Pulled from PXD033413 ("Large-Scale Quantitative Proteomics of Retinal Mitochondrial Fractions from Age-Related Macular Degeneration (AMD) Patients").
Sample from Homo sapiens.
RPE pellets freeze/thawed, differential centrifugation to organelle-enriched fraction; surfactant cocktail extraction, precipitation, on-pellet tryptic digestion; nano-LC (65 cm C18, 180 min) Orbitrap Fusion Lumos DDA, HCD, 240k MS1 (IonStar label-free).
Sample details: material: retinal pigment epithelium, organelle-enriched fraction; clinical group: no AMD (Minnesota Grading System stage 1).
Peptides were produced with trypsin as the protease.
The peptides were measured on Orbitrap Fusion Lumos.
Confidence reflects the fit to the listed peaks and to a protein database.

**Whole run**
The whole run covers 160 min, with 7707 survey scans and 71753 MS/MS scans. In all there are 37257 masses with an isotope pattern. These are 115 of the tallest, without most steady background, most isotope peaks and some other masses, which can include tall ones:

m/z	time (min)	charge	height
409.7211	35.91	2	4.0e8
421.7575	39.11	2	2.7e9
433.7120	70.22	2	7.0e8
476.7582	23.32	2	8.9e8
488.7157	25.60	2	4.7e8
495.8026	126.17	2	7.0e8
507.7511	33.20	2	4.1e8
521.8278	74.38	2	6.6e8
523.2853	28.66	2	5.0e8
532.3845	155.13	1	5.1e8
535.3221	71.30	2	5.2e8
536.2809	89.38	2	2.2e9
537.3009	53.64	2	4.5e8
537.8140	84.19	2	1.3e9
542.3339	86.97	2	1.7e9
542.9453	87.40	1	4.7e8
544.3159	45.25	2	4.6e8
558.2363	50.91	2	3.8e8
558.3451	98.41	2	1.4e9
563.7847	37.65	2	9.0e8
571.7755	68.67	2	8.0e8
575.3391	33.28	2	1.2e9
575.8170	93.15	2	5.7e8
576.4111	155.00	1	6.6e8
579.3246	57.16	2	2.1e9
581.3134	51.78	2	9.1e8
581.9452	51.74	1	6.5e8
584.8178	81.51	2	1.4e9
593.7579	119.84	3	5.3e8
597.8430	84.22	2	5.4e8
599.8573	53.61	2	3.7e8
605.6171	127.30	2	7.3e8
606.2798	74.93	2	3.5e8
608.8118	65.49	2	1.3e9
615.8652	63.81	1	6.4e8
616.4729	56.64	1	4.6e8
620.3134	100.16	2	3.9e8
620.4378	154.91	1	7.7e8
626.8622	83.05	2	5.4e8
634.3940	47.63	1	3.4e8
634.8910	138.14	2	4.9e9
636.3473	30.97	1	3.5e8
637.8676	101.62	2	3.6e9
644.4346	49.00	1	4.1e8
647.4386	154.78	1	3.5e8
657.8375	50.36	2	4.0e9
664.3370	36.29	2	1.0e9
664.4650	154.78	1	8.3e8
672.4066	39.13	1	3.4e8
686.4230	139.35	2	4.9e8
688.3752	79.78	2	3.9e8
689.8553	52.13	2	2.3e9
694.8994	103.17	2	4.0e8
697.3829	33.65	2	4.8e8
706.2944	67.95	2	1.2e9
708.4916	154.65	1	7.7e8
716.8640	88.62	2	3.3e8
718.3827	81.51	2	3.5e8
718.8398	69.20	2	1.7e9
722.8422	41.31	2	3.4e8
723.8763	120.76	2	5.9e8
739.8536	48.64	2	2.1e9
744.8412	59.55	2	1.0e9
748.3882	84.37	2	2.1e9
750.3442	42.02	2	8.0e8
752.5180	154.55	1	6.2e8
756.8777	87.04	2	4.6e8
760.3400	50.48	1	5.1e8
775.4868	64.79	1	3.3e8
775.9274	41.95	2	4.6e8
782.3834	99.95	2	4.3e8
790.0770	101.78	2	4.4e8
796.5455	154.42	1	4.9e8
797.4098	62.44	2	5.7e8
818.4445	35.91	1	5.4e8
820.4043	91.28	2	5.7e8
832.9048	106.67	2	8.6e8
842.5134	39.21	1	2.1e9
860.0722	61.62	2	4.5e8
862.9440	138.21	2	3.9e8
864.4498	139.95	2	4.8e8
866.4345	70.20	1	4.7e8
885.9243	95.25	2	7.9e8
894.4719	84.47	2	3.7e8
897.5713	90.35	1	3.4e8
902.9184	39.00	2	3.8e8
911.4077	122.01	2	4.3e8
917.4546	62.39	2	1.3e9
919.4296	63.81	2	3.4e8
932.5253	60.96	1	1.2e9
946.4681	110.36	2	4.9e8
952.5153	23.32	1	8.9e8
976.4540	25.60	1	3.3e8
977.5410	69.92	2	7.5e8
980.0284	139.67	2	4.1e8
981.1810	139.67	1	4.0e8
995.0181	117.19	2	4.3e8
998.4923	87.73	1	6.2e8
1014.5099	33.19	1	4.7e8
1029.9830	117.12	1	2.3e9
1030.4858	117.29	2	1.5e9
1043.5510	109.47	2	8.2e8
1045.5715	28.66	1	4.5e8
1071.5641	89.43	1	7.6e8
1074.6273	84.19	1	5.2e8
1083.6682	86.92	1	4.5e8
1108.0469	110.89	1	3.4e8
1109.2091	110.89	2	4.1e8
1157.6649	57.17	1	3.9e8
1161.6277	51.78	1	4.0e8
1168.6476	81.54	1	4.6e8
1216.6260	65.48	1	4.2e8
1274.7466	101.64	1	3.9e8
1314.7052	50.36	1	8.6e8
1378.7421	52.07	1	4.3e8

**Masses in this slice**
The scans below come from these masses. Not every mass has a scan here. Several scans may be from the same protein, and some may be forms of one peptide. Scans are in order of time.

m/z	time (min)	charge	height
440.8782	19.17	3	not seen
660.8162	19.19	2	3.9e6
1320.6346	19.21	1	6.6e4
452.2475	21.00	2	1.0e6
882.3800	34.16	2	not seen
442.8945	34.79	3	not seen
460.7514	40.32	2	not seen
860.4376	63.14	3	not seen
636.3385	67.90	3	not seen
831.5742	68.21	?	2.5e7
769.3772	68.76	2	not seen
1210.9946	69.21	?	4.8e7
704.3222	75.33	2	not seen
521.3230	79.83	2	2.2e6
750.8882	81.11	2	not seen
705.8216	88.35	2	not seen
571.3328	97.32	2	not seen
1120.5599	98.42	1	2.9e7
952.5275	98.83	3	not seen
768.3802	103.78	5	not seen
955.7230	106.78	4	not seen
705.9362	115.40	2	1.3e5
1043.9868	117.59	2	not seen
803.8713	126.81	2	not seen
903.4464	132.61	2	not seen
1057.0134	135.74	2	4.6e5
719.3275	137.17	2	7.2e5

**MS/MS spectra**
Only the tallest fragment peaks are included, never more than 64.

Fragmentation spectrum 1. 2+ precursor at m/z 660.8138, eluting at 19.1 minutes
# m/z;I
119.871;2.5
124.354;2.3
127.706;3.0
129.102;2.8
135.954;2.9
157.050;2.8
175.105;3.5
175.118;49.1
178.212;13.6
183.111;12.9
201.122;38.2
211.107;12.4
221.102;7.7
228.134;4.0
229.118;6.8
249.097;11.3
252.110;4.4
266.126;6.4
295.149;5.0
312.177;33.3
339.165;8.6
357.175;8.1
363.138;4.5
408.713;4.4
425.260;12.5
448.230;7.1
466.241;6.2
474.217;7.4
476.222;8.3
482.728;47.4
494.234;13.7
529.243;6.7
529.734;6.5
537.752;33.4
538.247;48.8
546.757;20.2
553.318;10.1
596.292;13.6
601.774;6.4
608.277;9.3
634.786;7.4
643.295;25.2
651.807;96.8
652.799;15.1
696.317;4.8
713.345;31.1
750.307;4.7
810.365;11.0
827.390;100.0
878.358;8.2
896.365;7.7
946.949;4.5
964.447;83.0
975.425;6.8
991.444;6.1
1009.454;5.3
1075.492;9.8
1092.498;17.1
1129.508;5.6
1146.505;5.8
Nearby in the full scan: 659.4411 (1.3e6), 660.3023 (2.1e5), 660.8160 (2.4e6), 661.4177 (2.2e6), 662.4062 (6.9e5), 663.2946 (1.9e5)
Proposed peptide: EVQHNC(cam)QLHR - confident, 99%
Protein: PTB domain-containing engulfment adapter protein 1 (GULP1, Q9UBP9)
Peak annotations: 175.118 is y1, 312.177 is y2, 425.260 is y3, 553.318 is y4, 713.345 is y5, 827.390 is y6, 964.447 is y7, 482.728 is y7^2, 1092.498 is y8, 546.757 is y8^2, 596.292 is y9^2, 229.118 is b2, 357.175 is b3, 494.234 is b4, 608.277 is b5, 896.365 is b7, 1009.454 is b8, 1146.505 is b9, 295.149 is y2-17, 696.317 is y5-17, 810.365 is y6-17, 474.217 is y7-17^2, 538.247 is y8-17^2, 211.107 is b2-18, 339.165 is b3-18, 476.222 is b4-18, 878.358 is b7-18, 991.444 is b8-18, 201.122 is a2, 466.241 is a4, 651.807 is precursor-18^2, 228.134 is int(VQ), 252.110 is int(HN), 266.126 is int(QH)

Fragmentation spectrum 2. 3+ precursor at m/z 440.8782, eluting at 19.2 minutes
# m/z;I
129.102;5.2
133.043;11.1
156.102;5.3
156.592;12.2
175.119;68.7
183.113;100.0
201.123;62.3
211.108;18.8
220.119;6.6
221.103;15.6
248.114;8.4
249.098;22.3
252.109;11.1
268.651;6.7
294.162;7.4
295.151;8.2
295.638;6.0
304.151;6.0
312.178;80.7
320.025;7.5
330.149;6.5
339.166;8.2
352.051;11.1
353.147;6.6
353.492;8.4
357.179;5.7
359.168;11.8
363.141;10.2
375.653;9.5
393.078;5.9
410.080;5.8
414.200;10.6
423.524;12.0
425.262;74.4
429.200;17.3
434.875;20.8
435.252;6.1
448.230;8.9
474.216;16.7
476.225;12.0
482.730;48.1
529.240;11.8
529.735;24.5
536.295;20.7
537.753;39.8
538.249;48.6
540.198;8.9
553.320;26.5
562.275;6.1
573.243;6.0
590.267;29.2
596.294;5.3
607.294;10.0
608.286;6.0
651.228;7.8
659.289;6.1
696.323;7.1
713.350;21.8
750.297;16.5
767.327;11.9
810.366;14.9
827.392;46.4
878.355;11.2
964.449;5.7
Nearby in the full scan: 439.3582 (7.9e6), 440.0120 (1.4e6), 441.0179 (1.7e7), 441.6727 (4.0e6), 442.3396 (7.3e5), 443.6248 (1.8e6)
The same neutral mass as scan 1, at another charge and at about the same time. Recurring here: that scan's y2, y3, y4, y5, y6, y7, y7^2 and y9^2.
Proposed peptide: EVQHNC(cam)QLHR - confident, 99%
Protein: PTB domain-containing engulfment adapter protein 1 (GULP1, Q9UBP9)
Peak annotations: 175.119 is y1, 312.178 is y2, 156.592 is y2^2, 425.262 is y3, 553.320 is y4, 713.350 is y5, 827.392 is y6, 414.200 is y6^2, 964.449 is y7, 482.730 is y7^2, 596.294 is y9^2, 357.179 is b3, 295.151 is y2-17, 536.295 is y4-17, 268.651 is y4-17^2, 696.323 is y5-17, 810.366 is y6-17, 474.216 is y7-17^2, 538.249 is y8-17^2, 211.108 is b2-18, 339.166 is b3-18, 476.225 is b4-18, 590.267 is b5-18, 295.638 is b5-18^2, 750.297 is b6-18, 375.653 is b6-18^2, 878.355 is b7-18, 201.123 is a2, 434.875 is precursor-18^3, 252.109 is int(HN), 540.198 is int(QHNC(cam)), 133.043 is imm. C(cam)

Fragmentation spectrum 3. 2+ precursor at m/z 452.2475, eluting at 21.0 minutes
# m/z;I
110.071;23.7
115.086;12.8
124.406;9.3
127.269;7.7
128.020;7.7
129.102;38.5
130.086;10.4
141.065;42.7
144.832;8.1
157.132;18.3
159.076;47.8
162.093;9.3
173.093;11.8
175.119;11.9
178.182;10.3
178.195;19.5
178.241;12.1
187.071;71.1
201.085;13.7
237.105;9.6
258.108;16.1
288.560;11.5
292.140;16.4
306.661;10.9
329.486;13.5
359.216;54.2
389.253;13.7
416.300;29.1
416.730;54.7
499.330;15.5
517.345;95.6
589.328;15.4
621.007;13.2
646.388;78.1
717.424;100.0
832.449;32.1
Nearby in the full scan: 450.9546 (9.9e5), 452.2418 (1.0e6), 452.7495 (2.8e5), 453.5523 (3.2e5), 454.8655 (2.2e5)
Proposed peptide: ADAETLRK - confident, 99%
Protein: Annexin A5 (ANXA5, P08758)
Peak annotations: 416.300 is y3, 517.345 is y4, 646.388 is y5, 717.424 is y6, 359.216 is y6^2, 832.449 is y7, 416.730 is y7^2, 187.071 is b2, 258.108 is b3, 129.102 is y1-18, 130.086 is y1-17, 499.330 is y4-18, 159.076 is a2, 173.093 is int(AE-28), 201.085 is int(AE)

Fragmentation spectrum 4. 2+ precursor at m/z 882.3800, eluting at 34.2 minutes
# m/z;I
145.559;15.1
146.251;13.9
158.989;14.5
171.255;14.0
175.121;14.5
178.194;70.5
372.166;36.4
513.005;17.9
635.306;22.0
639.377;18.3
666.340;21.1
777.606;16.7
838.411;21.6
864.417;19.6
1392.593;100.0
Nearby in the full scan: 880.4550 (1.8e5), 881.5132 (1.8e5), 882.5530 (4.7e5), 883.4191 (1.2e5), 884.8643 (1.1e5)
Proposed peptide: AYHPGC(cam)FTC(cam)VVC(cam)HR - possible, 60%; alternatively another sequence or form - possible, 40%
Protein: Thyroid receptor-interacting protein 6 (TRIP6, Q15654), if the peptide is right
Peak annotations: 175.121 is y1, 1392.593 is y11, 372.166 is b3

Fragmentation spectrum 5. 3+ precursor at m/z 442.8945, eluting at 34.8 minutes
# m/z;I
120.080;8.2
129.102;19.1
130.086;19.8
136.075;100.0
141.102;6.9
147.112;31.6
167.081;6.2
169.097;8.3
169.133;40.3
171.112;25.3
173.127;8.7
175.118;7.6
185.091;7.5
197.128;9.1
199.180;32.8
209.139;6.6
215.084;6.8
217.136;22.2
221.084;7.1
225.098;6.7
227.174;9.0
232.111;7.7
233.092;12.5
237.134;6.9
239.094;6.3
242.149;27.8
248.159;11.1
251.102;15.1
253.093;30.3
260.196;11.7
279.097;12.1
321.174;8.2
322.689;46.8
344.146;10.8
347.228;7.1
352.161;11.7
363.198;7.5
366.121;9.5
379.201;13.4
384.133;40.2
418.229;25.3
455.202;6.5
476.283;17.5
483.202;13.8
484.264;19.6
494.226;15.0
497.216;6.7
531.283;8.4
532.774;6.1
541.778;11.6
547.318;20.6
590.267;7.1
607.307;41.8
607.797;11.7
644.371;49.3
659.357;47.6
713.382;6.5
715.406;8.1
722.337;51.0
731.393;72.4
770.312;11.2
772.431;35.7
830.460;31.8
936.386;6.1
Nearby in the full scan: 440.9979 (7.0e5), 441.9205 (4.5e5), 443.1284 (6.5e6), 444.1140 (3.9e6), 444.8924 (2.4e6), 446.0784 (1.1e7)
Proposed peptide: LMDHVGTEPSIK - confident, 99%
Protein: Dolichyl-diphosphooligosaccharide--protein glycosyltransferase subunit 2 (RPN2, P04844)
Peak annotations: 147.112 is y1, 260.196 is y2, 347.228 is y3, 731.393 is y7, 830.460 is y8, 484.264 is y9^2, 541.778 is y10^2, 497.216 is b4, 129.102 is y1-18, 130.086 is y1-17, 713.382 is y7-18, 532.774 is y10-18^2, 217.136 is a2, 352.161 is int(DHV), 384.133 is int(MDH), 483.202 is int(MDHV)
Probable co-eluting peptide: YDIDMTK/2 at m/z 443.20, with 248.159 is y2, 279.097 is b2, 379.201 is y3, 494.226 is y4, 607.307 is y5, 722.337 is y6

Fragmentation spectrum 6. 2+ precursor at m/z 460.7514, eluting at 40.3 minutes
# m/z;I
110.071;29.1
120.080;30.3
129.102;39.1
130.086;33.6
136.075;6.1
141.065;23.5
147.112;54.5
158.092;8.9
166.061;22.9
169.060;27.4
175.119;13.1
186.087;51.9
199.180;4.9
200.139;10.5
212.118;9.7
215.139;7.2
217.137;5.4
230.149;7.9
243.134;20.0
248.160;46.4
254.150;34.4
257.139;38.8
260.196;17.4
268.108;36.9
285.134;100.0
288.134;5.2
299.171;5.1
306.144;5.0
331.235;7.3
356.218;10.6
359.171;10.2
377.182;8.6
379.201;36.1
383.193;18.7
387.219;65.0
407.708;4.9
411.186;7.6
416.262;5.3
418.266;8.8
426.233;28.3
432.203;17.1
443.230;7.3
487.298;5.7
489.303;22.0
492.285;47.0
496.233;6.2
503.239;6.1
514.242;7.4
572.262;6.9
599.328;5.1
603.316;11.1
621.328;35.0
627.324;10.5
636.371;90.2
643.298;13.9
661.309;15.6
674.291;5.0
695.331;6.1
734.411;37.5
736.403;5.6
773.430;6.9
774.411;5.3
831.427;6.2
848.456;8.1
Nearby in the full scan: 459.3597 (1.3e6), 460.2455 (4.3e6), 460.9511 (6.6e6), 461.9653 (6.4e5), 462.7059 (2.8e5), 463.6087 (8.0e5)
Proposed peptide: FHFASALK - confident, 99%
Protein: Endoplasmic reticulum transmembrane helix translocase (ATP13A1, Q9HD20)
Peak annotations: 147.112 is y1, 260.196 is y2, 331.235 is y3, 418.266 is y4, 489.303 is y5, 636.371 is y6, 773.430 is y7, 387.219 is y7^2, 285.134 is b2, 432.203 is b3, 503.239 is b4, 661.309 is b6, 129.102 is y1-18, 130.086 is y1-17, 572.262 is b5-18, 643.298 is b6-18, 257.139 is a2, 288.134 is int(FAS-18), 306.144 is int(FAS), 377.182 is int(FASA), 110.071 is imm. H, 120.080 is imm. F
Probable co-eluting peptide: ANLEIMTK/2 at m/z 460.25, with 186.087 is b2, 248.160 is y2, 299.171 is b3, 379.201 is y3, 492.285 is y4, 621.328 is y5, 734.411 is y6, 848.456 is y7

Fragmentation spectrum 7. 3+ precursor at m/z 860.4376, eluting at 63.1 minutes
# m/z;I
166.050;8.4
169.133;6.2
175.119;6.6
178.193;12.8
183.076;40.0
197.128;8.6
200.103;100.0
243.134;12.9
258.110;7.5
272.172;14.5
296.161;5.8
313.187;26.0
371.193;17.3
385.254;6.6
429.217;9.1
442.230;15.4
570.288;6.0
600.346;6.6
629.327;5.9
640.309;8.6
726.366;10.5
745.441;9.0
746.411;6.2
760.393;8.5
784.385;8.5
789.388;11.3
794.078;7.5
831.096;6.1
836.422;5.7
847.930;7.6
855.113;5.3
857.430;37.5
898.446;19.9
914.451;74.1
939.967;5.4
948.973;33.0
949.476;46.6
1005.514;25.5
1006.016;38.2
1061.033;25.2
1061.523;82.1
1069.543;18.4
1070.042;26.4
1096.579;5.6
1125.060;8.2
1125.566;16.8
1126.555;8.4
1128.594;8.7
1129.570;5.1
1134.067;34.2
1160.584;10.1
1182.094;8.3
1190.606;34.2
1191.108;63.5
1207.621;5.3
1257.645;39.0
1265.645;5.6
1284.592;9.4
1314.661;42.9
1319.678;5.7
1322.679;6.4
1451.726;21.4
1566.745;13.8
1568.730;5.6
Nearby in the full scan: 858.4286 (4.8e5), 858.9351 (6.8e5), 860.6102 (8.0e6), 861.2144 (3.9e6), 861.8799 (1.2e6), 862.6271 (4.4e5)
Proposed peptide: AQLEQLTTKDHGPVFGPC(cam)SQLPR - confident, 99%
Protein: Retinaldehyde-binding protein 1 (RLBP1, P12271)
Peak annotations: 175.119 is y1, 272.172 is y2, 385.254 is y3, 600.346 is y5, 857.430 is y7, 429.217 is y7^2, 914.451 is y8, 1061.523 is y9, 1160.584 is y10, 1257.645 is y11, 629.327 is y11^2, 1314.661 is y12, 1451.726 is y13, 726.366 is y13^2, 1566.745 is y14, 847.930 is y15^2, 898.446 is y16^2, 948.973 is y17^2, 1005.514 is y18^2, 1069.543 is y19^2, 1134.067 is y20^2, 1190.606 is y21^2, 794.078 is y21^3, 200.103 is b2, 313.187 is b3, 442.230 is b4, 570.288 is b5, 1128.594 is b10, 1265.645 is b11, 1322.679 is b12, 939.967 is y17-18^2, 1061.033 is y19-17^2, 1125.060 is y20-18^2, 1182.094 is y21-17^2, 183.076 is b2-17, 296.161 is b3-17, 169.133 is int(PV-28), 197.128 is int(PV), 243.134 is int(LE), 258.110 is int(EQ), 371.193 is int(QLE), 949.476 is y17^2 iso1, 1006.016 is y18^2 iso1, 1070.042 is y19^2 iso1, 1125.566 is y20-18^2 iso1, 1191.108 is y21^2 iso1

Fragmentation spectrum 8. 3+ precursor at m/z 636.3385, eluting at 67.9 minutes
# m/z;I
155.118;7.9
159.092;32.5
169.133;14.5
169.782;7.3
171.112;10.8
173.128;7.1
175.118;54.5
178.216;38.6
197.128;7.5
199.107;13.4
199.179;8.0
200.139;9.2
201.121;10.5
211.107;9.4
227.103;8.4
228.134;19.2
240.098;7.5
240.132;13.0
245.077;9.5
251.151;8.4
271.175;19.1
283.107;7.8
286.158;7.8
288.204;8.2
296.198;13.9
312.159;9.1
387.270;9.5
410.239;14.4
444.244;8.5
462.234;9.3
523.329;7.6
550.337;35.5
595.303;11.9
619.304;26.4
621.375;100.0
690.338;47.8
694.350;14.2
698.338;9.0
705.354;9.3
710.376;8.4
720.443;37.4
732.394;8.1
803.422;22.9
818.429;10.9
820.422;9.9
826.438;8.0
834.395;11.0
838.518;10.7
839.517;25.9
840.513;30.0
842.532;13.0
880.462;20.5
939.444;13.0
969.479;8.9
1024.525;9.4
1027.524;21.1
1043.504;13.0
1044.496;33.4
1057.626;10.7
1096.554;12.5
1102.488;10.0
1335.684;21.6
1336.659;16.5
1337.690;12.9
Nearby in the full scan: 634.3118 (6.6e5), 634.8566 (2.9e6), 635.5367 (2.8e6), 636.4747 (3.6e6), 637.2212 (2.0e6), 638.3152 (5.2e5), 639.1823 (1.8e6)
Proposed peptide: ATTGLKPVDSGC(cam)VAYVLR - confident, 99%
Protein: Endoplasmic reticulum transmembrane helix translocase (ATP13A1, Q9HD20)
Peak annotations: 175.118 is y1, 288.204 is y2, 387.270 is y3, 550.337 is y4, 621.375 is y5, 720.443 is y6, 880.462 is y7, 1024.525 is y9, 1335.684 is y12, 732.394 is y13^2, 444.244 is b5, 1027.524 is b11, 271.175 is y2-17, 312.159 is int(PVD)

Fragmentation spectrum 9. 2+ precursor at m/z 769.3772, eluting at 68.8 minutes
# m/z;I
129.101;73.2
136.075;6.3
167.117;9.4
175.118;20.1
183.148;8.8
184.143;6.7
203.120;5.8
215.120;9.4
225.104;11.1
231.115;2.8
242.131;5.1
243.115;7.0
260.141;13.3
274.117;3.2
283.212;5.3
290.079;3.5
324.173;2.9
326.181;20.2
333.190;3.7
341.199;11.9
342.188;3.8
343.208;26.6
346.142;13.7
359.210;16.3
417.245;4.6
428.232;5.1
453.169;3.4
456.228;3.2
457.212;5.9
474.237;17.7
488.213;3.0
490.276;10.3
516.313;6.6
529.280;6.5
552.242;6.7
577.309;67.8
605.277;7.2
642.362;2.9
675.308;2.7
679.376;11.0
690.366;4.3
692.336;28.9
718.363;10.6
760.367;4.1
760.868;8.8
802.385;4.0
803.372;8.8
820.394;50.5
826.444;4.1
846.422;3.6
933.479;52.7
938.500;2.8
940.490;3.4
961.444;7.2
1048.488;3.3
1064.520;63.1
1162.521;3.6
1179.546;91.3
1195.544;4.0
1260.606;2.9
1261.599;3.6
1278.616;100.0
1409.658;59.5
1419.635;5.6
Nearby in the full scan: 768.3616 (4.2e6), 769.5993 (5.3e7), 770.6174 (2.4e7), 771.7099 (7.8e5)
Proposed peptide: KMVDMLQDSFPAR - confident, 99%
Protein: Retinaldehyde-binding protein 1 (RLBP1, P12271)
Peak annotations: 175.118 is y1, 343.208 is y3, 490.276 is y4, 577.309 is y5, 692.336 is y6, 820.394 is y7, 933.479 is y8, 1064.520 is y9, 1179.546 is y10, 1278.616 is y11, 1409.658 is y12, 260.141 is b2, 359.210 is b3, 474.237 is b4, 605.277 is b5, 718.363 is b6, 846.422 is b7, 961.444 is b8, 1048.488 is b9, 1195.544 is b10, 326.181 is y3-17, 675.308 is y6-17, 802.385 is y7-18, 803.372 is y7-17, 1162.521 is y10-17, 1260.606 is y11-18, 1261.599 is y11-17, 242.131 is b2-18, 243.115 is b2-17, 341.199 is b3-18, 342.188 is b3-17, 456.228 is b4-18, 457.212 is b4-17, 690.366 is a6, 760.367 is precursor-18^2, 760.868 is precursor-17^2, 203.120 is int(MV-28), 231.115 is int(MV), 346.142 is int(MVD), 488.213 is int(DMLQ)

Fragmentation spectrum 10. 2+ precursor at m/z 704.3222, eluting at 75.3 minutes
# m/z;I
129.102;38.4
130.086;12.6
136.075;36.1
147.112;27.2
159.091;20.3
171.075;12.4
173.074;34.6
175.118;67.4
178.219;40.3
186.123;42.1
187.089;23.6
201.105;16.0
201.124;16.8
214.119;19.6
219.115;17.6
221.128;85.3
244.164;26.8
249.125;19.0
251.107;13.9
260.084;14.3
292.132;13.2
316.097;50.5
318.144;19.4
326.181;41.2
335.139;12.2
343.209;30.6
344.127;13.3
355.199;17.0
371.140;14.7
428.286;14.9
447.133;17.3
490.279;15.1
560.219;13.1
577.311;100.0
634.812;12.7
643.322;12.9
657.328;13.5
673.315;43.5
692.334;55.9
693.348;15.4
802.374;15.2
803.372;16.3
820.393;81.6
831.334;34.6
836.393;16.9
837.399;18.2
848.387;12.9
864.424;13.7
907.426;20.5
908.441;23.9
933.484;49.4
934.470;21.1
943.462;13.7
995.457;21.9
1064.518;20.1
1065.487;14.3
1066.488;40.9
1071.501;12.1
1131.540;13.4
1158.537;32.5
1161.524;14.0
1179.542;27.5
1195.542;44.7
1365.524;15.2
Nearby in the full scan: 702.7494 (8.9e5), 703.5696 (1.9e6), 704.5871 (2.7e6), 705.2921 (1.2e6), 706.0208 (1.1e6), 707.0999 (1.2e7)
Compared with scan 9, this peptide measures about 130.11 Da lighter. Recurring here: scan 9's y1, y3, y4, y5, y6, y7, y8 and y9. Moved by the same mass: that scan's b4 to 344.127 (b3 here), b8 to 831.334 (b7 here).
Proposed peptide: M(ox)VD(-h2o)MLQDSFPAR - probable, 85%; alternatively another sequence or form - unlikely, 15%
Protein: Retinaldehyde-binding protein 1 (RLBP1, P12271)
Peak annotations: 175.118 is y1, 343.209 is y3, 490.279 is y4, 577.311 is y5, 692.334 is y6, 820.393 is y7, 933.484 is y8, 1064.518 is y9, 1161.524 is y10, 344.127 is b3, 831.334 is b7, 326.181 is y3-17, 802.374 is y7-18, 803.372 is y7-17, 219.115 is a2

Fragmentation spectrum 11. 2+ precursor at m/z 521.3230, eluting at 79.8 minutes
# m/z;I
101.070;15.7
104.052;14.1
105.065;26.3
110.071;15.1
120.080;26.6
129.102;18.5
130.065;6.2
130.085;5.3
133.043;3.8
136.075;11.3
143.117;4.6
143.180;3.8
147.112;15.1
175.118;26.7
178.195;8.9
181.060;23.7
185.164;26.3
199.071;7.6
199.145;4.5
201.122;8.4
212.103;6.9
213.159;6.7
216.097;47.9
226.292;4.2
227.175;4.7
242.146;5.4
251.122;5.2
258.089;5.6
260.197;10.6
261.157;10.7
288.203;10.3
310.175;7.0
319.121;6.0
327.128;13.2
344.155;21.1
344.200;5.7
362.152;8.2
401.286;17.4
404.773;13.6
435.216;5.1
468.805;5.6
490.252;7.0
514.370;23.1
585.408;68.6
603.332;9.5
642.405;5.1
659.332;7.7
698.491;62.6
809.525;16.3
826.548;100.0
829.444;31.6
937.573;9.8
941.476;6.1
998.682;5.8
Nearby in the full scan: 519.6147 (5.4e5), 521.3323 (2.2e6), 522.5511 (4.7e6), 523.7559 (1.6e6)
Proposed peptide: SQQLALLLR - confident, 99%
Protein: Cadherin EGF LAG seven-pass G-type receptor 2 (CELSR2, Q9HCU4)
Peak annotations: 175.118 is y1, 288.203 is y2, 401.286 is y3, 514.370 is y4, 585.408 is y5, 698.491 is y6, 826.548 is y7, 216.097 is b2, 344.155 is b3, 809.525 is y7-17, 937.573 is y8-17, 199.071 is b2-17, 327.128 is b3-17, 227.175 is int(LL), 101.070 is imm. Q

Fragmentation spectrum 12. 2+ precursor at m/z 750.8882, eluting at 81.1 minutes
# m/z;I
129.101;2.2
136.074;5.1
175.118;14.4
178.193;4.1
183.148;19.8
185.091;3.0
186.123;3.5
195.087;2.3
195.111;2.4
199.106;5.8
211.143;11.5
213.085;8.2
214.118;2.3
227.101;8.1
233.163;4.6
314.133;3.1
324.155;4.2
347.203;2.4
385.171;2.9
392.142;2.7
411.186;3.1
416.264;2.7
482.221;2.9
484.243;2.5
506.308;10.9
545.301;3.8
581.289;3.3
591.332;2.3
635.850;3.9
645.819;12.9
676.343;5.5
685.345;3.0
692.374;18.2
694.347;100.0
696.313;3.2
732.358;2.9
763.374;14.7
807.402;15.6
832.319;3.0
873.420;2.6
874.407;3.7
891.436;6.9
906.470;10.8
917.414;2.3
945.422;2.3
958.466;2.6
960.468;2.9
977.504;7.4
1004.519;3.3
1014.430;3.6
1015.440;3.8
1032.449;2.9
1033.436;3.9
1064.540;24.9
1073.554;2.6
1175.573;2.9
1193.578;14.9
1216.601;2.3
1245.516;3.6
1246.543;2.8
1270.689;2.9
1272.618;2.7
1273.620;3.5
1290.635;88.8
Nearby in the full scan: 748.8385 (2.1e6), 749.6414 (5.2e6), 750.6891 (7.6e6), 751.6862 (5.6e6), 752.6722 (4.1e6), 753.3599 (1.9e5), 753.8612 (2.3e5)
Proposed peptide: IPPESAVDTMLTAR - confident, 99%
Protein: Phosphoprotein associated with glycosphingolipid-enriched microdomains 1 (PAG1, Q9NWQ8)
Peak annotations: 175.118 is y1, 347.203 is y3, 591.332 is y5, 692.374 is y6, 807.402 is y7, 906.470 is y8, 977.504 is y9, 1064.540 is y10, 1193.578 is y11, 1290.635 is y12, 645.819 is y12^2, 694.347 is y13^2, 211.143 is b2, 1175.573 is y11-18, 1272.618 is y12-18, 1273.620 is y12-17, 685.345 is y13-18^2, 183.148 is a2, 195.111 is int(PP), 199.106 is int(PE-28), 227.101 is int(PE), 314.133 is int(PES), 324.155 is int(PPE), 385.171 is int(PESA), 411.186 is int(PPES), 482.221 is int(PPESA), 581.289 is int(PPESAV)
Probable co-eluting peptide: IFC(cam)C(cam)HGGLSPDLQSMEQIR/3 at m/z 750.01, with 416.264 is y3, 545.301 is y4, 676.343 is y5, 763.374 is y6, 832.319 is b7, 891.436 is y7, 1004.519 is y8, 1216.601 is y10

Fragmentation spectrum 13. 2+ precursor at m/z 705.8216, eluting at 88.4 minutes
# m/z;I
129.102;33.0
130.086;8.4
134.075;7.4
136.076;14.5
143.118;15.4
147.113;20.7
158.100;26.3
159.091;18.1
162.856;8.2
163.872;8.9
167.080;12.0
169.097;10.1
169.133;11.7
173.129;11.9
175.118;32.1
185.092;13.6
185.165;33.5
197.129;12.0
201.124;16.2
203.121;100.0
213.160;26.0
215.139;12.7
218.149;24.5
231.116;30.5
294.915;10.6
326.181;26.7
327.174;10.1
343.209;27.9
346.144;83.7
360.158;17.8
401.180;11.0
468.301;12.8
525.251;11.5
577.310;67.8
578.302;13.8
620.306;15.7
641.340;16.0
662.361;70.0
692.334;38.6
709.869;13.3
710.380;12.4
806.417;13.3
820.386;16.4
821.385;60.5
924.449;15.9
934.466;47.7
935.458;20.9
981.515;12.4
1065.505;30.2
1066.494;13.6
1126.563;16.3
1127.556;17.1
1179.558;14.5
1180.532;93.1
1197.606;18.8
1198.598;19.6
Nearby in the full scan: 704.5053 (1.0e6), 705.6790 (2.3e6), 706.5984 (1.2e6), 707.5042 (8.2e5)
Against scan 9, this peptide measures about 127.11 Da lighter. Recurring here: that scan's y1, y3, y5 and y6.
Proposed peptide: MVDMLQ(deam)DSFPAR - confident, 99%
Protein: Retinaldehyde-binding protein 1 (RLBP1, P12271)
Peak annotations: 175.118 is y1, 343.209 is y3, 577.310 is y5, 692.334 is y6, 821.385 is y7, 934.466 is y8, 1065.505 is y9, 1180.532 is y10, 231.116 is b2, 346.144 is b3, 326.181 is y3-17, 203.121 is a2, 169.097 is int(PA), 360.158 is int(DML)

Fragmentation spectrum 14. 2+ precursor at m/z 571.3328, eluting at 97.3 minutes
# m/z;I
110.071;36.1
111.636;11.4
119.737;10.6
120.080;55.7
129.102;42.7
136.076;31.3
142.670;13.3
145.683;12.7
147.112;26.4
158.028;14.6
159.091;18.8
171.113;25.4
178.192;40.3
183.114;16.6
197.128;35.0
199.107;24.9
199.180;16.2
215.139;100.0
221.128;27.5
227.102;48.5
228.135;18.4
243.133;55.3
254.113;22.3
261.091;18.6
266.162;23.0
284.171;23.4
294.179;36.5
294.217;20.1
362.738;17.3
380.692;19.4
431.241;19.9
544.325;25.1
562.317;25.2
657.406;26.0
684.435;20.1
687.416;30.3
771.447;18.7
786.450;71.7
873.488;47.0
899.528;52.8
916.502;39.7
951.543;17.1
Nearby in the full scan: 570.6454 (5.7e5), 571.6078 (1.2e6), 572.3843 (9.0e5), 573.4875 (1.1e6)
Proposed peptide: EIIELLFHK - confident, 99%
Protein: Guanine nucleotide exchange factor VAV2 (VAV2, P52735)
Peak annotations: 147.112 is y1, 284.171 is y2, 431.241 is y3, 544.325 is y4, 657.406 is y5, 786.450 is y6, 899.528 is y7, 243.133 is b2, 129.102 is y1-18, 266.162 is y2-18, 215.139 is a2, 110.071 is imm. H, 120.080 is imm. F

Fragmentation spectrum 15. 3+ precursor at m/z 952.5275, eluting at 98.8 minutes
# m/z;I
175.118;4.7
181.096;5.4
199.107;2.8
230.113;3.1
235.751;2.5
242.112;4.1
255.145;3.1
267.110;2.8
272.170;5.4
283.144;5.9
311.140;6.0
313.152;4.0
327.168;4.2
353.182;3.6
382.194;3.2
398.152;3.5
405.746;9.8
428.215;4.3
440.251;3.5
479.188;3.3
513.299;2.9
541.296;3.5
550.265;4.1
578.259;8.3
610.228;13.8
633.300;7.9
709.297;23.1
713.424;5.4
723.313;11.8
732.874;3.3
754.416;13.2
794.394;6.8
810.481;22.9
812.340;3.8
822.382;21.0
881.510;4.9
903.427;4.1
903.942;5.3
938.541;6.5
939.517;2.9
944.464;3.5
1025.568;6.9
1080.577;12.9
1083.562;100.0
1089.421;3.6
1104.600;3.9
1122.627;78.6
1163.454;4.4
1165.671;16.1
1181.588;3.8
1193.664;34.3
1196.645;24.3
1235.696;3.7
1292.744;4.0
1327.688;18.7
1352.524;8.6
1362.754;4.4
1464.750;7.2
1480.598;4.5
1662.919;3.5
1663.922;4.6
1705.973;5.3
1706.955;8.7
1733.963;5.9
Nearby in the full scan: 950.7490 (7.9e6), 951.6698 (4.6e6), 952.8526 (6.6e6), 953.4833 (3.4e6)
Proposed peptide: RPASTAGLPTAGLPTATGLPSGAPPGVATIR - probable, 90%
Protein: Protein MTSS 2 (MTSS2, Q765P7)
Peak annotations: 175.118 is y1, 713.424 is y7, 810.481 is y8, 405.746 is y8^2, 881.510 is y9, 938.541 is y10, 1025.568 is y11, 513.299 is y11^2, 1122.627 is y12, 1235.696 is y13, 1292.744 is y14, 1662.919 is y18, 754.416 is b8, 1080.577 is b12, 1193.664 is b13, 1733.963 is b19, 1104.600 is y12-18, 1165.671 is a13, 230.113 is int(TAG), 242.112 is int(PSG), 313.152 is int(PSGA), 327.168 is int(PTAG), 428.215 is int(PASTA), 440.251 is int(PTAGL), 541.296 is int(PTATGL), 1663.922 is y18 iso1

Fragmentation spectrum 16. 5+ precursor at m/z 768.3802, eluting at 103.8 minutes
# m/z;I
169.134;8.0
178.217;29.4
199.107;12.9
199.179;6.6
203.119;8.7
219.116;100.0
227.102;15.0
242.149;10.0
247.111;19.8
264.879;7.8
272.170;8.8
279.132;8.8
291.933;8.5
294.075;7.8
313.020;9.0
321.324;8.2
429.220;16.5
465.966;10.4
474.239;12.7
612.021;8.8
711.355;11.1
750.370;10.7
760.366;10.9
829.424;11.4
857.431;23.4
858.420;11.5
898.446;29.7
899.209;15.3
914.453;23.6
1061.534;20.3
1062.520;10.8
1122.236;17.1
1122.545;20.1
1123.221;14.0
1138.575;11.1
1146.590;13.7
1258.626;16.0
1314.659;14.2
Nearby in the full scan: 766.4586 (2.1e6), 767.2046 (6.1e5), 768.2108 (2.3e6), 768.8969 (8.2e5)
Proposed peptide: M(ox)VPEEEQELRAQLEQLTTKDHGPVFGPC(cam)SQLPR picked at isotope +2 - probable, 90%
Protein: Retinaldehyde-binding protein 1 (RLBP1, P12271)
Peak annotations: 272.170 is y2, 760.366 is y6, 857.431 is y7, 429.220 is y7^2, 914.453 is y8, 1061.534 is y9, 1314.659 is y12, 898.446 is y16^2, 247.111 is b2, 1062.520 is b18-18^2, 219.116 is a2, 199.107 is int(PE-28), 227.102 is int(PE), 242.149 is int(QL)

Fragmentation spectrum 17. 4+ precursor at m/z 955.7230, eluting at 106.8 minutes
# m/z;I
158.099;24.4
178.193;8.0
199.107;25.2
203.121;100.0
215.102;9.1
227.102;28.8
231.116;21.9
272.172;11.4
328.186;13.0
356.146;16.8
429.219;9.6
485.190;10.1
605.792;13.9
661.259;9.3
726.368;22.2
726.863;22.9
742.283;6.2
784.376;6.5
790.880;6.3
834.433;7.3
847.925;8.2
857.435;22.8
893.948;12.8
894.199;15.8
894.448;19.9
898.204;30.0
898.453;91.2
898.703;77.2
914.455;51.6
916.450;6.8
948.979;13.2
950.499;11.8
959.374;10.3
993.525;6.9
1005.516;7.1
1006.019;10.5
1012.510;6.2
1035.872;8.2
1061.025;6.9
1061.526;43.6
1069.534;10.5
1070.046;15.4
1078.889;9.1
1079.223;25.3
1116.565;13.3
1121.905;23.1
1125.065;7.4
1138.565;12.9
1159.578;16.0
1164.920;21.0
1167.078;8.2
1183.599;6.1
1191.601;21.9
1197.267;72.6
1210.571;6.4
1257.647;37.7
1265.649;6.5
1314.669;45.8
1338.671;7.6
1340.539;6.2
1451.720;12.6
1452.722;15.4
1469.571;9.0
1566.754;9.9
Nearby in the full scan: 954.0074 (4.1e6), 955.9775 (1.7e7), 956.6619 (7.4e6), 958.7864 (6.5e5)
Relative to scan 7, the neutral mass is about 1240.57 Da heavier. The peaks in common include scan 7's y12, y13, y13^2, y14, y15^2, y16^2, y17^2 and y18^2.
Proposed peptide: MVPEEEQELRAQLEQLTTKDHGPVFGPC(cam)SQLPR - confident, 99%
Protein: Retinaldehyde-binding protein 1 (RLBP1, P12271)
Peak annotations: 272.172 is y2, 857.435 is y7, 429.219 is y7^2, 914.455 is y8, 1061.526 is y9, 1257.647 is y11, 1314.669 is y12, 1451.720 is y13, 726.368 is y13^2, 1566.754 is y14, 847.925 is y15^2, 898.453 is y16^2, 948.979 is y17^2, 1005.516 is y18^2, 1035.872 is y27^3, 1078.889 is y28^3, 1121.905 is y29^3, 1164.920 is y30^3, 1197.267 is y31^3, 898.204 is y31^4, 231.116 is b2, 1061.025 is y19-17^2, 1125.065 is y20-18^2, 203.121 is a2, 199.107 is int(PE-28), 227.102 is int(PE), 356.146 is int(PEE), 485.190 is int(PEEE), 1006.019 is y18^2 iso1, 1079.223 is y28^3 iso1, 1452.722 is y13 iso1

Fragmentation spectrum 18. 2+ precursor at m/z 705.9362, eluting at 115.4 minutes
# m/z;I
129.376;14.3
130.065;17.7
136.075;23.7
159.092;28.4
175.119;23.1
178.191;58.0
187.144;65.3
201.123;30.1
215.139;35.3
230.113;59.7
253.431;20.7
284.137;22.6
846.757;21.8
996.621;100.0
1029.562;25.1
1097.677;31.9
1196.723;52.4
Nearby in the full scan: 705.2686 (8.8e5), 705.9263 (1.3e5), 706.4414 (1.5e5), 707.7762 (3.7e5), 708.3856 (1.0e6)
Proposed peptide: TIVTPNIVISVVR - probable, 90%
Protein: Cadherin EGF LAG seven-pass G-type receptor 2 (CELSR2, Q9HCU4)
Peak annotations: 175.119 is y1, 996.621 is y9, 1097.677 is y10, 1196.723 is y11, 215.139 is b2, 187.144 is a2, 201.123 is int(VT)

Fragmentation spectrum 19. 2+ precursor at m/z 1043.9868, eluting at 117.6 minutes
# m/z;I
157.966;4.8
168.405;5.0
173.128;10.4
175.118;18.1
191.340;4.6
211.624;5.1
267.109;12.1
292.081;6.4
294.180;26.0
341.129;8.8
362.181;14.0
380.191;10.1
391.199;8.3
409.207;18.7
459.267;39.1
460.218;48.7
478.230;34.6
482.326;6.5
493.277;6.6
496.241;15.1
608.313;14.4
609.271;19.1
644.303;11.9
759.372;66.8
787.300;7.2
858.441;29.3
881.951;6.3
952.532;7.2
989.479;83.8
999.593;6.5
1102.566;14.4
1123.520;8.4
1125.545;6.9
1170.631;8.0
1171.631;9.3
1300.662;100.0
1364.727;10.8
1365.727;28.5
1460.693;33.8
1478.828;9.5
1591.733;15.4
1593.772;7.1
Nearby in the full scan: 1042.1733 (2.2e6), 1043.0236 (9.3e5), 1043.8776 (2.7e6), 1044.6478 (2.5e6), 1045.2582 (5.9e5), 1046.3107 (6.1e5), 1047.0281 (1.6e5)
Proposed peptide: (pyro)-QPLSSMC(cam)PTIMVGQDGQVR - confident, 99%
Protein: Glutathione hydrolase 1 proenzyme (GGT1, P19440) (or a close relative)
Peak annotations: 175.118 is y1, 459.267 is y4, 759.372 is y7, 858.441 is y8, 989.479 is y9, 1102.566 is y10, 1300.662 is y12, 1460.693 is y13, 1591.733 is y14, 409.207 is b4, 496.241 is b5, 391.199 is b4-18, 478.230 is b5-18, 609.271 is b6-18, 294.180 is a3

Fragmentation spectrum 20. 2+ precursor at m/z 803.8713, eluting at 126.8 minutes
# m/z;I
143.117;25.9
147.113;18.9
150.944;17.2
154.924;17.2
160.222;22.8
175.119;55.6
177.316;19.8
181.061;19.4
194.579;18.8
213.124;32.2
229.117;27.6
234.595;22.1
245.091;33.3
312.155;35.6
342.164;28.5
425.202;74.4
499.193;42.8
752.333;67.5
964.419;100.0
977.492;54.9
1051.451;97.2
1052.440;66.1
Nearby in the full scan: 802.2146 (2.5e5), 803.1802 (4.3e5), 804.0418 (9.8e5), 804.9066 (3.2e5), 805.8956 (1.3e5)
Proposed peptide: (ac)-AVETLSPDWEFDR - confident, 99%
Protein: WASH complex subunit 4 (WASHC4, Q2M389)
Peak annotations: 175.119 is y1, 752.333 is y5, 964.419 is y7, 1051.451 is y8, 213.124 is b2, 342.164 is b3, 425.202 is b4-18, 229.117 is int(VE)

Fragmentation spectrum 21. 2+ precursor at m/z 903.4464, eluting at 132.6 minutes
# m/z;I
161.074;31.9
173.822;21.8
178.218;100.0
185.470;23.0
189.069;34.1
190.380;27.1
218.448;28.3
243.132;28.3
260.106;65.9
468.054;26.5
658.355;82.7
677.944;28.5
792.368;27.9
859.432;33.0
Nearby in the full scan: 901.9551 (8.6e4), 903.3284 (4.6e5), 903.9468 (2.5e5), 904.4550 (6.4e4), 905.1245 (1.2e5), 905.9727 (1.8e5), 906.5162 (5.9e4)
Proposed peptide: GMAVAQFLESNPWVEK - probable, 90%
Protein: Cystathionine gamma-lyase (CTH, P32929)
Peak annotations: 658.355 is y5, 859.432 is y7, 189.069 is b2, 260.106 is b3, 161.074 is a2, 243.132 is int(LE)

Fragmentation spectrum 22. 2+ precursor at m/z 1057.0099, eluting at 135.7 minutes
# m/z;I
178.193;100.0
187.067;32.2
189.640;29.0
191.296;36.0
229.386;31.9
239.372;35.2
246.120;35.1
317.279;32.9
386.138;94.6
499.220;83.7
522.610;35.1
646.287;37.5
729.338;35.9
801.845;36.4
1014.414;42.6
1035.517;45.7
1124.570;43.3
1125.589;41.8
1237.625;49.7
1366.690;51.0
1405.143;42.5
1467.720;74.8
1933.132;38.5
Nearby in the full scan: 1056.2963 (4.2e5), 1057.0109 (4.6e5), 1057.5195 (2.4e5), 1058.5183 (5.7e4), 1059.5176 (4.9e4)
Proposed peptide: C(pyrocam)LELFTELAEDKENYKK - possible, 40%; alternatively another sequence or form - possible, 60%
Protein: Heat shock protein HSP 90-alpha (HSP90AA1, P07900), if the peptide is right
Peak annotations: 1124.570 is y9, 1237.625 is y10, 1366.690 is y11, 1467.720 is y12, 386.138 is b3, 499.220 is b4, 646.287 is b5, 1035.517 is y8-18, 729.338 is b6-18

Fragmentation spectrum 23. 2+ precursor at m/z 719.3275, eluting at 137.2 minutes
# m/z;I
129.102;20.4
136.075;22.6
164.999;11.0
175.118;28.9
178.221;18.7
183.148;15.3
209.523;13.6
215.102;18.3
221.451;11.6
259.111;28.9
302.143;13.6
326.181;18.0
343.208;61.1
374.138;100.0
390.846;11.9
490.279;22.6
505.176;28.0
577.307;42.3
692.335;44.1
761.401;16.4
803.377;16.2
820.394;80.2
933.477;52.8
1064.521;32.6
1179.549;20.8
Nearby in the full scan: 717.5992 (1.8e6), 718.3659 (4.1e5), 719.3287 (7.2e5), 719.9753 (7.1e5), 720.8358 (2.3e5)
Compared with scan 13, this peptide measures about 27.01 Da heavier. Shared peaks include that scan's y1, y3, y5 and y6.
Proposed peptide: (fo)-MVDMLQDSFPAR - probable, 85%; alternatively another sequence or form - unlikely, 15%
Protein: Retinaldehyde-binding protein 1 (RLBP1, P12271)
Peak annotations: 175.118 is y1, 343.208 is y3, 490.279 is y4, 577.307 is y5, 692.335 is y6, 820.394 is y7, 933.477 is y8, 1064.521 is y9, 1179.549 is y10, 259.111 is b2, 374.138 is b3, 505.176 is b4, 326.181 is y3-17, 803.377 is y7-17, 215.102 is int(VD)

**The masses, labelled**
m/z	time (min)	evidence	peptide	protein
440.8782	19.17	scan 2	EVQHNC(cam)QLHR	GULP1
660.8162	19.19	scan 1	EVQHNC(cam)QLHR	GULP1
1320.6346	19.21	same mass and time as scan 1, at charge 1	EVQHNC(cam)QLHR	GULP1
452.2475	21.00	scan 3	ADAETLRK	ANXA5
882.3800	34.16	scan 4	AYHPGC(cam)FTC(cam)VVC(cam)HR (uncertain)	TRIP6, if the peptide is right
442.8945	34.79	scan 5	LMDHVGTEPSIK	RPN2
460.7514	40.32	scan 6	FHFASALK	ATP13A1
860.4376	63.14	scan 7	AQLEQLTTKDHGPVFGPC(cam)SQLPR	RLBP1
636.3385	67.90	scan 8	ATTGLKPVDSGC(cam)VAYVLR	ATP13A1
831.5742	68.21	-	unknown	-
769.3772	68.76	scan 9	KMVDMLQDSFPAR	RLBP1
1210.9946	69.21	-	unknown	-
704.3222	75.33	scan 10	M(ox)VD(-h2o)MLQDSFPAR	RLBP1
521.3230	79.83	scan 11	SQQLALLLR	CELSR2
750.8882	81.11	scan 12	IPPESAVDTMLTAR	PAG1
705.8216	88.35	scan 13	MVDMLQ(deam)DSFPAR	RLBP1
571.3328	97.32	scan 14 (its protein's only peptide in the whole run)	EIIELLFHK	VAV2 (rests on one peptide)
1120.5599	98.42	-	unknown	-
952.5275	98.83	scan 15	RPASTAGLPTAGLPTATGLPSGAPPGVATIR	MTSS2
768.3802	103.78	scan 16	M(ox)VPEEEQELRAQLEQLTTKDHGPVFGPC(cam)SQLPR picked at isotope +2	RLBP1
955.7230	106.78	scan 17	MVPEEEQELRAQLEQLTTKDHGPVFGPC(cam)SQLPR	RLBP1
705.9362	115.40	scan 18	TIVTPNIVISVVR	CELSR2
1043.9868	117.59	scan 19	(pyro)-QPLSSMC(cam)PTIMVGQDGQVR	GGT1 (or a close relative)
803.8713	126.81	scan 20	(ac)-AVETLSPDWEFDR	WASHC4
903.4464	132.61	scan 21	GMAVAQFLESNPWVEK	CTH
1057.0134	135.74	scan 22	C(pyrocam)LELFTELAEDKENYKK (only a guess)	HSP90AA1, if the peptide is right
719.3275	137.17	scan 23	(fo)-MVDMLQDSFPAR	RLBP1

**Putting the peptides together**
- Scans 6 and 8: 2 peptides of Endoplasmic reticulum transmembrane helix translocase (ATP13A1, Q9HD20). These scans cover residues 399-416 and 624-631 of its 1204 residues.
- Scans 7, 9, 10, 13, 16, 17 and 23: 4 peptides of Retinaldehyde-binding protein 1 (RLBP1, P12271). These scans cover residues 10-42 and 222-234 of its 317 residues.
- Scans 11 and 18: 2 peptides of Cadherin EGF LAG seven-pass G-type receptor 2 (CELSR2, Q9HCU4). These scans cover residues 2052-2060 and 2161-2173 of its 2923 residues.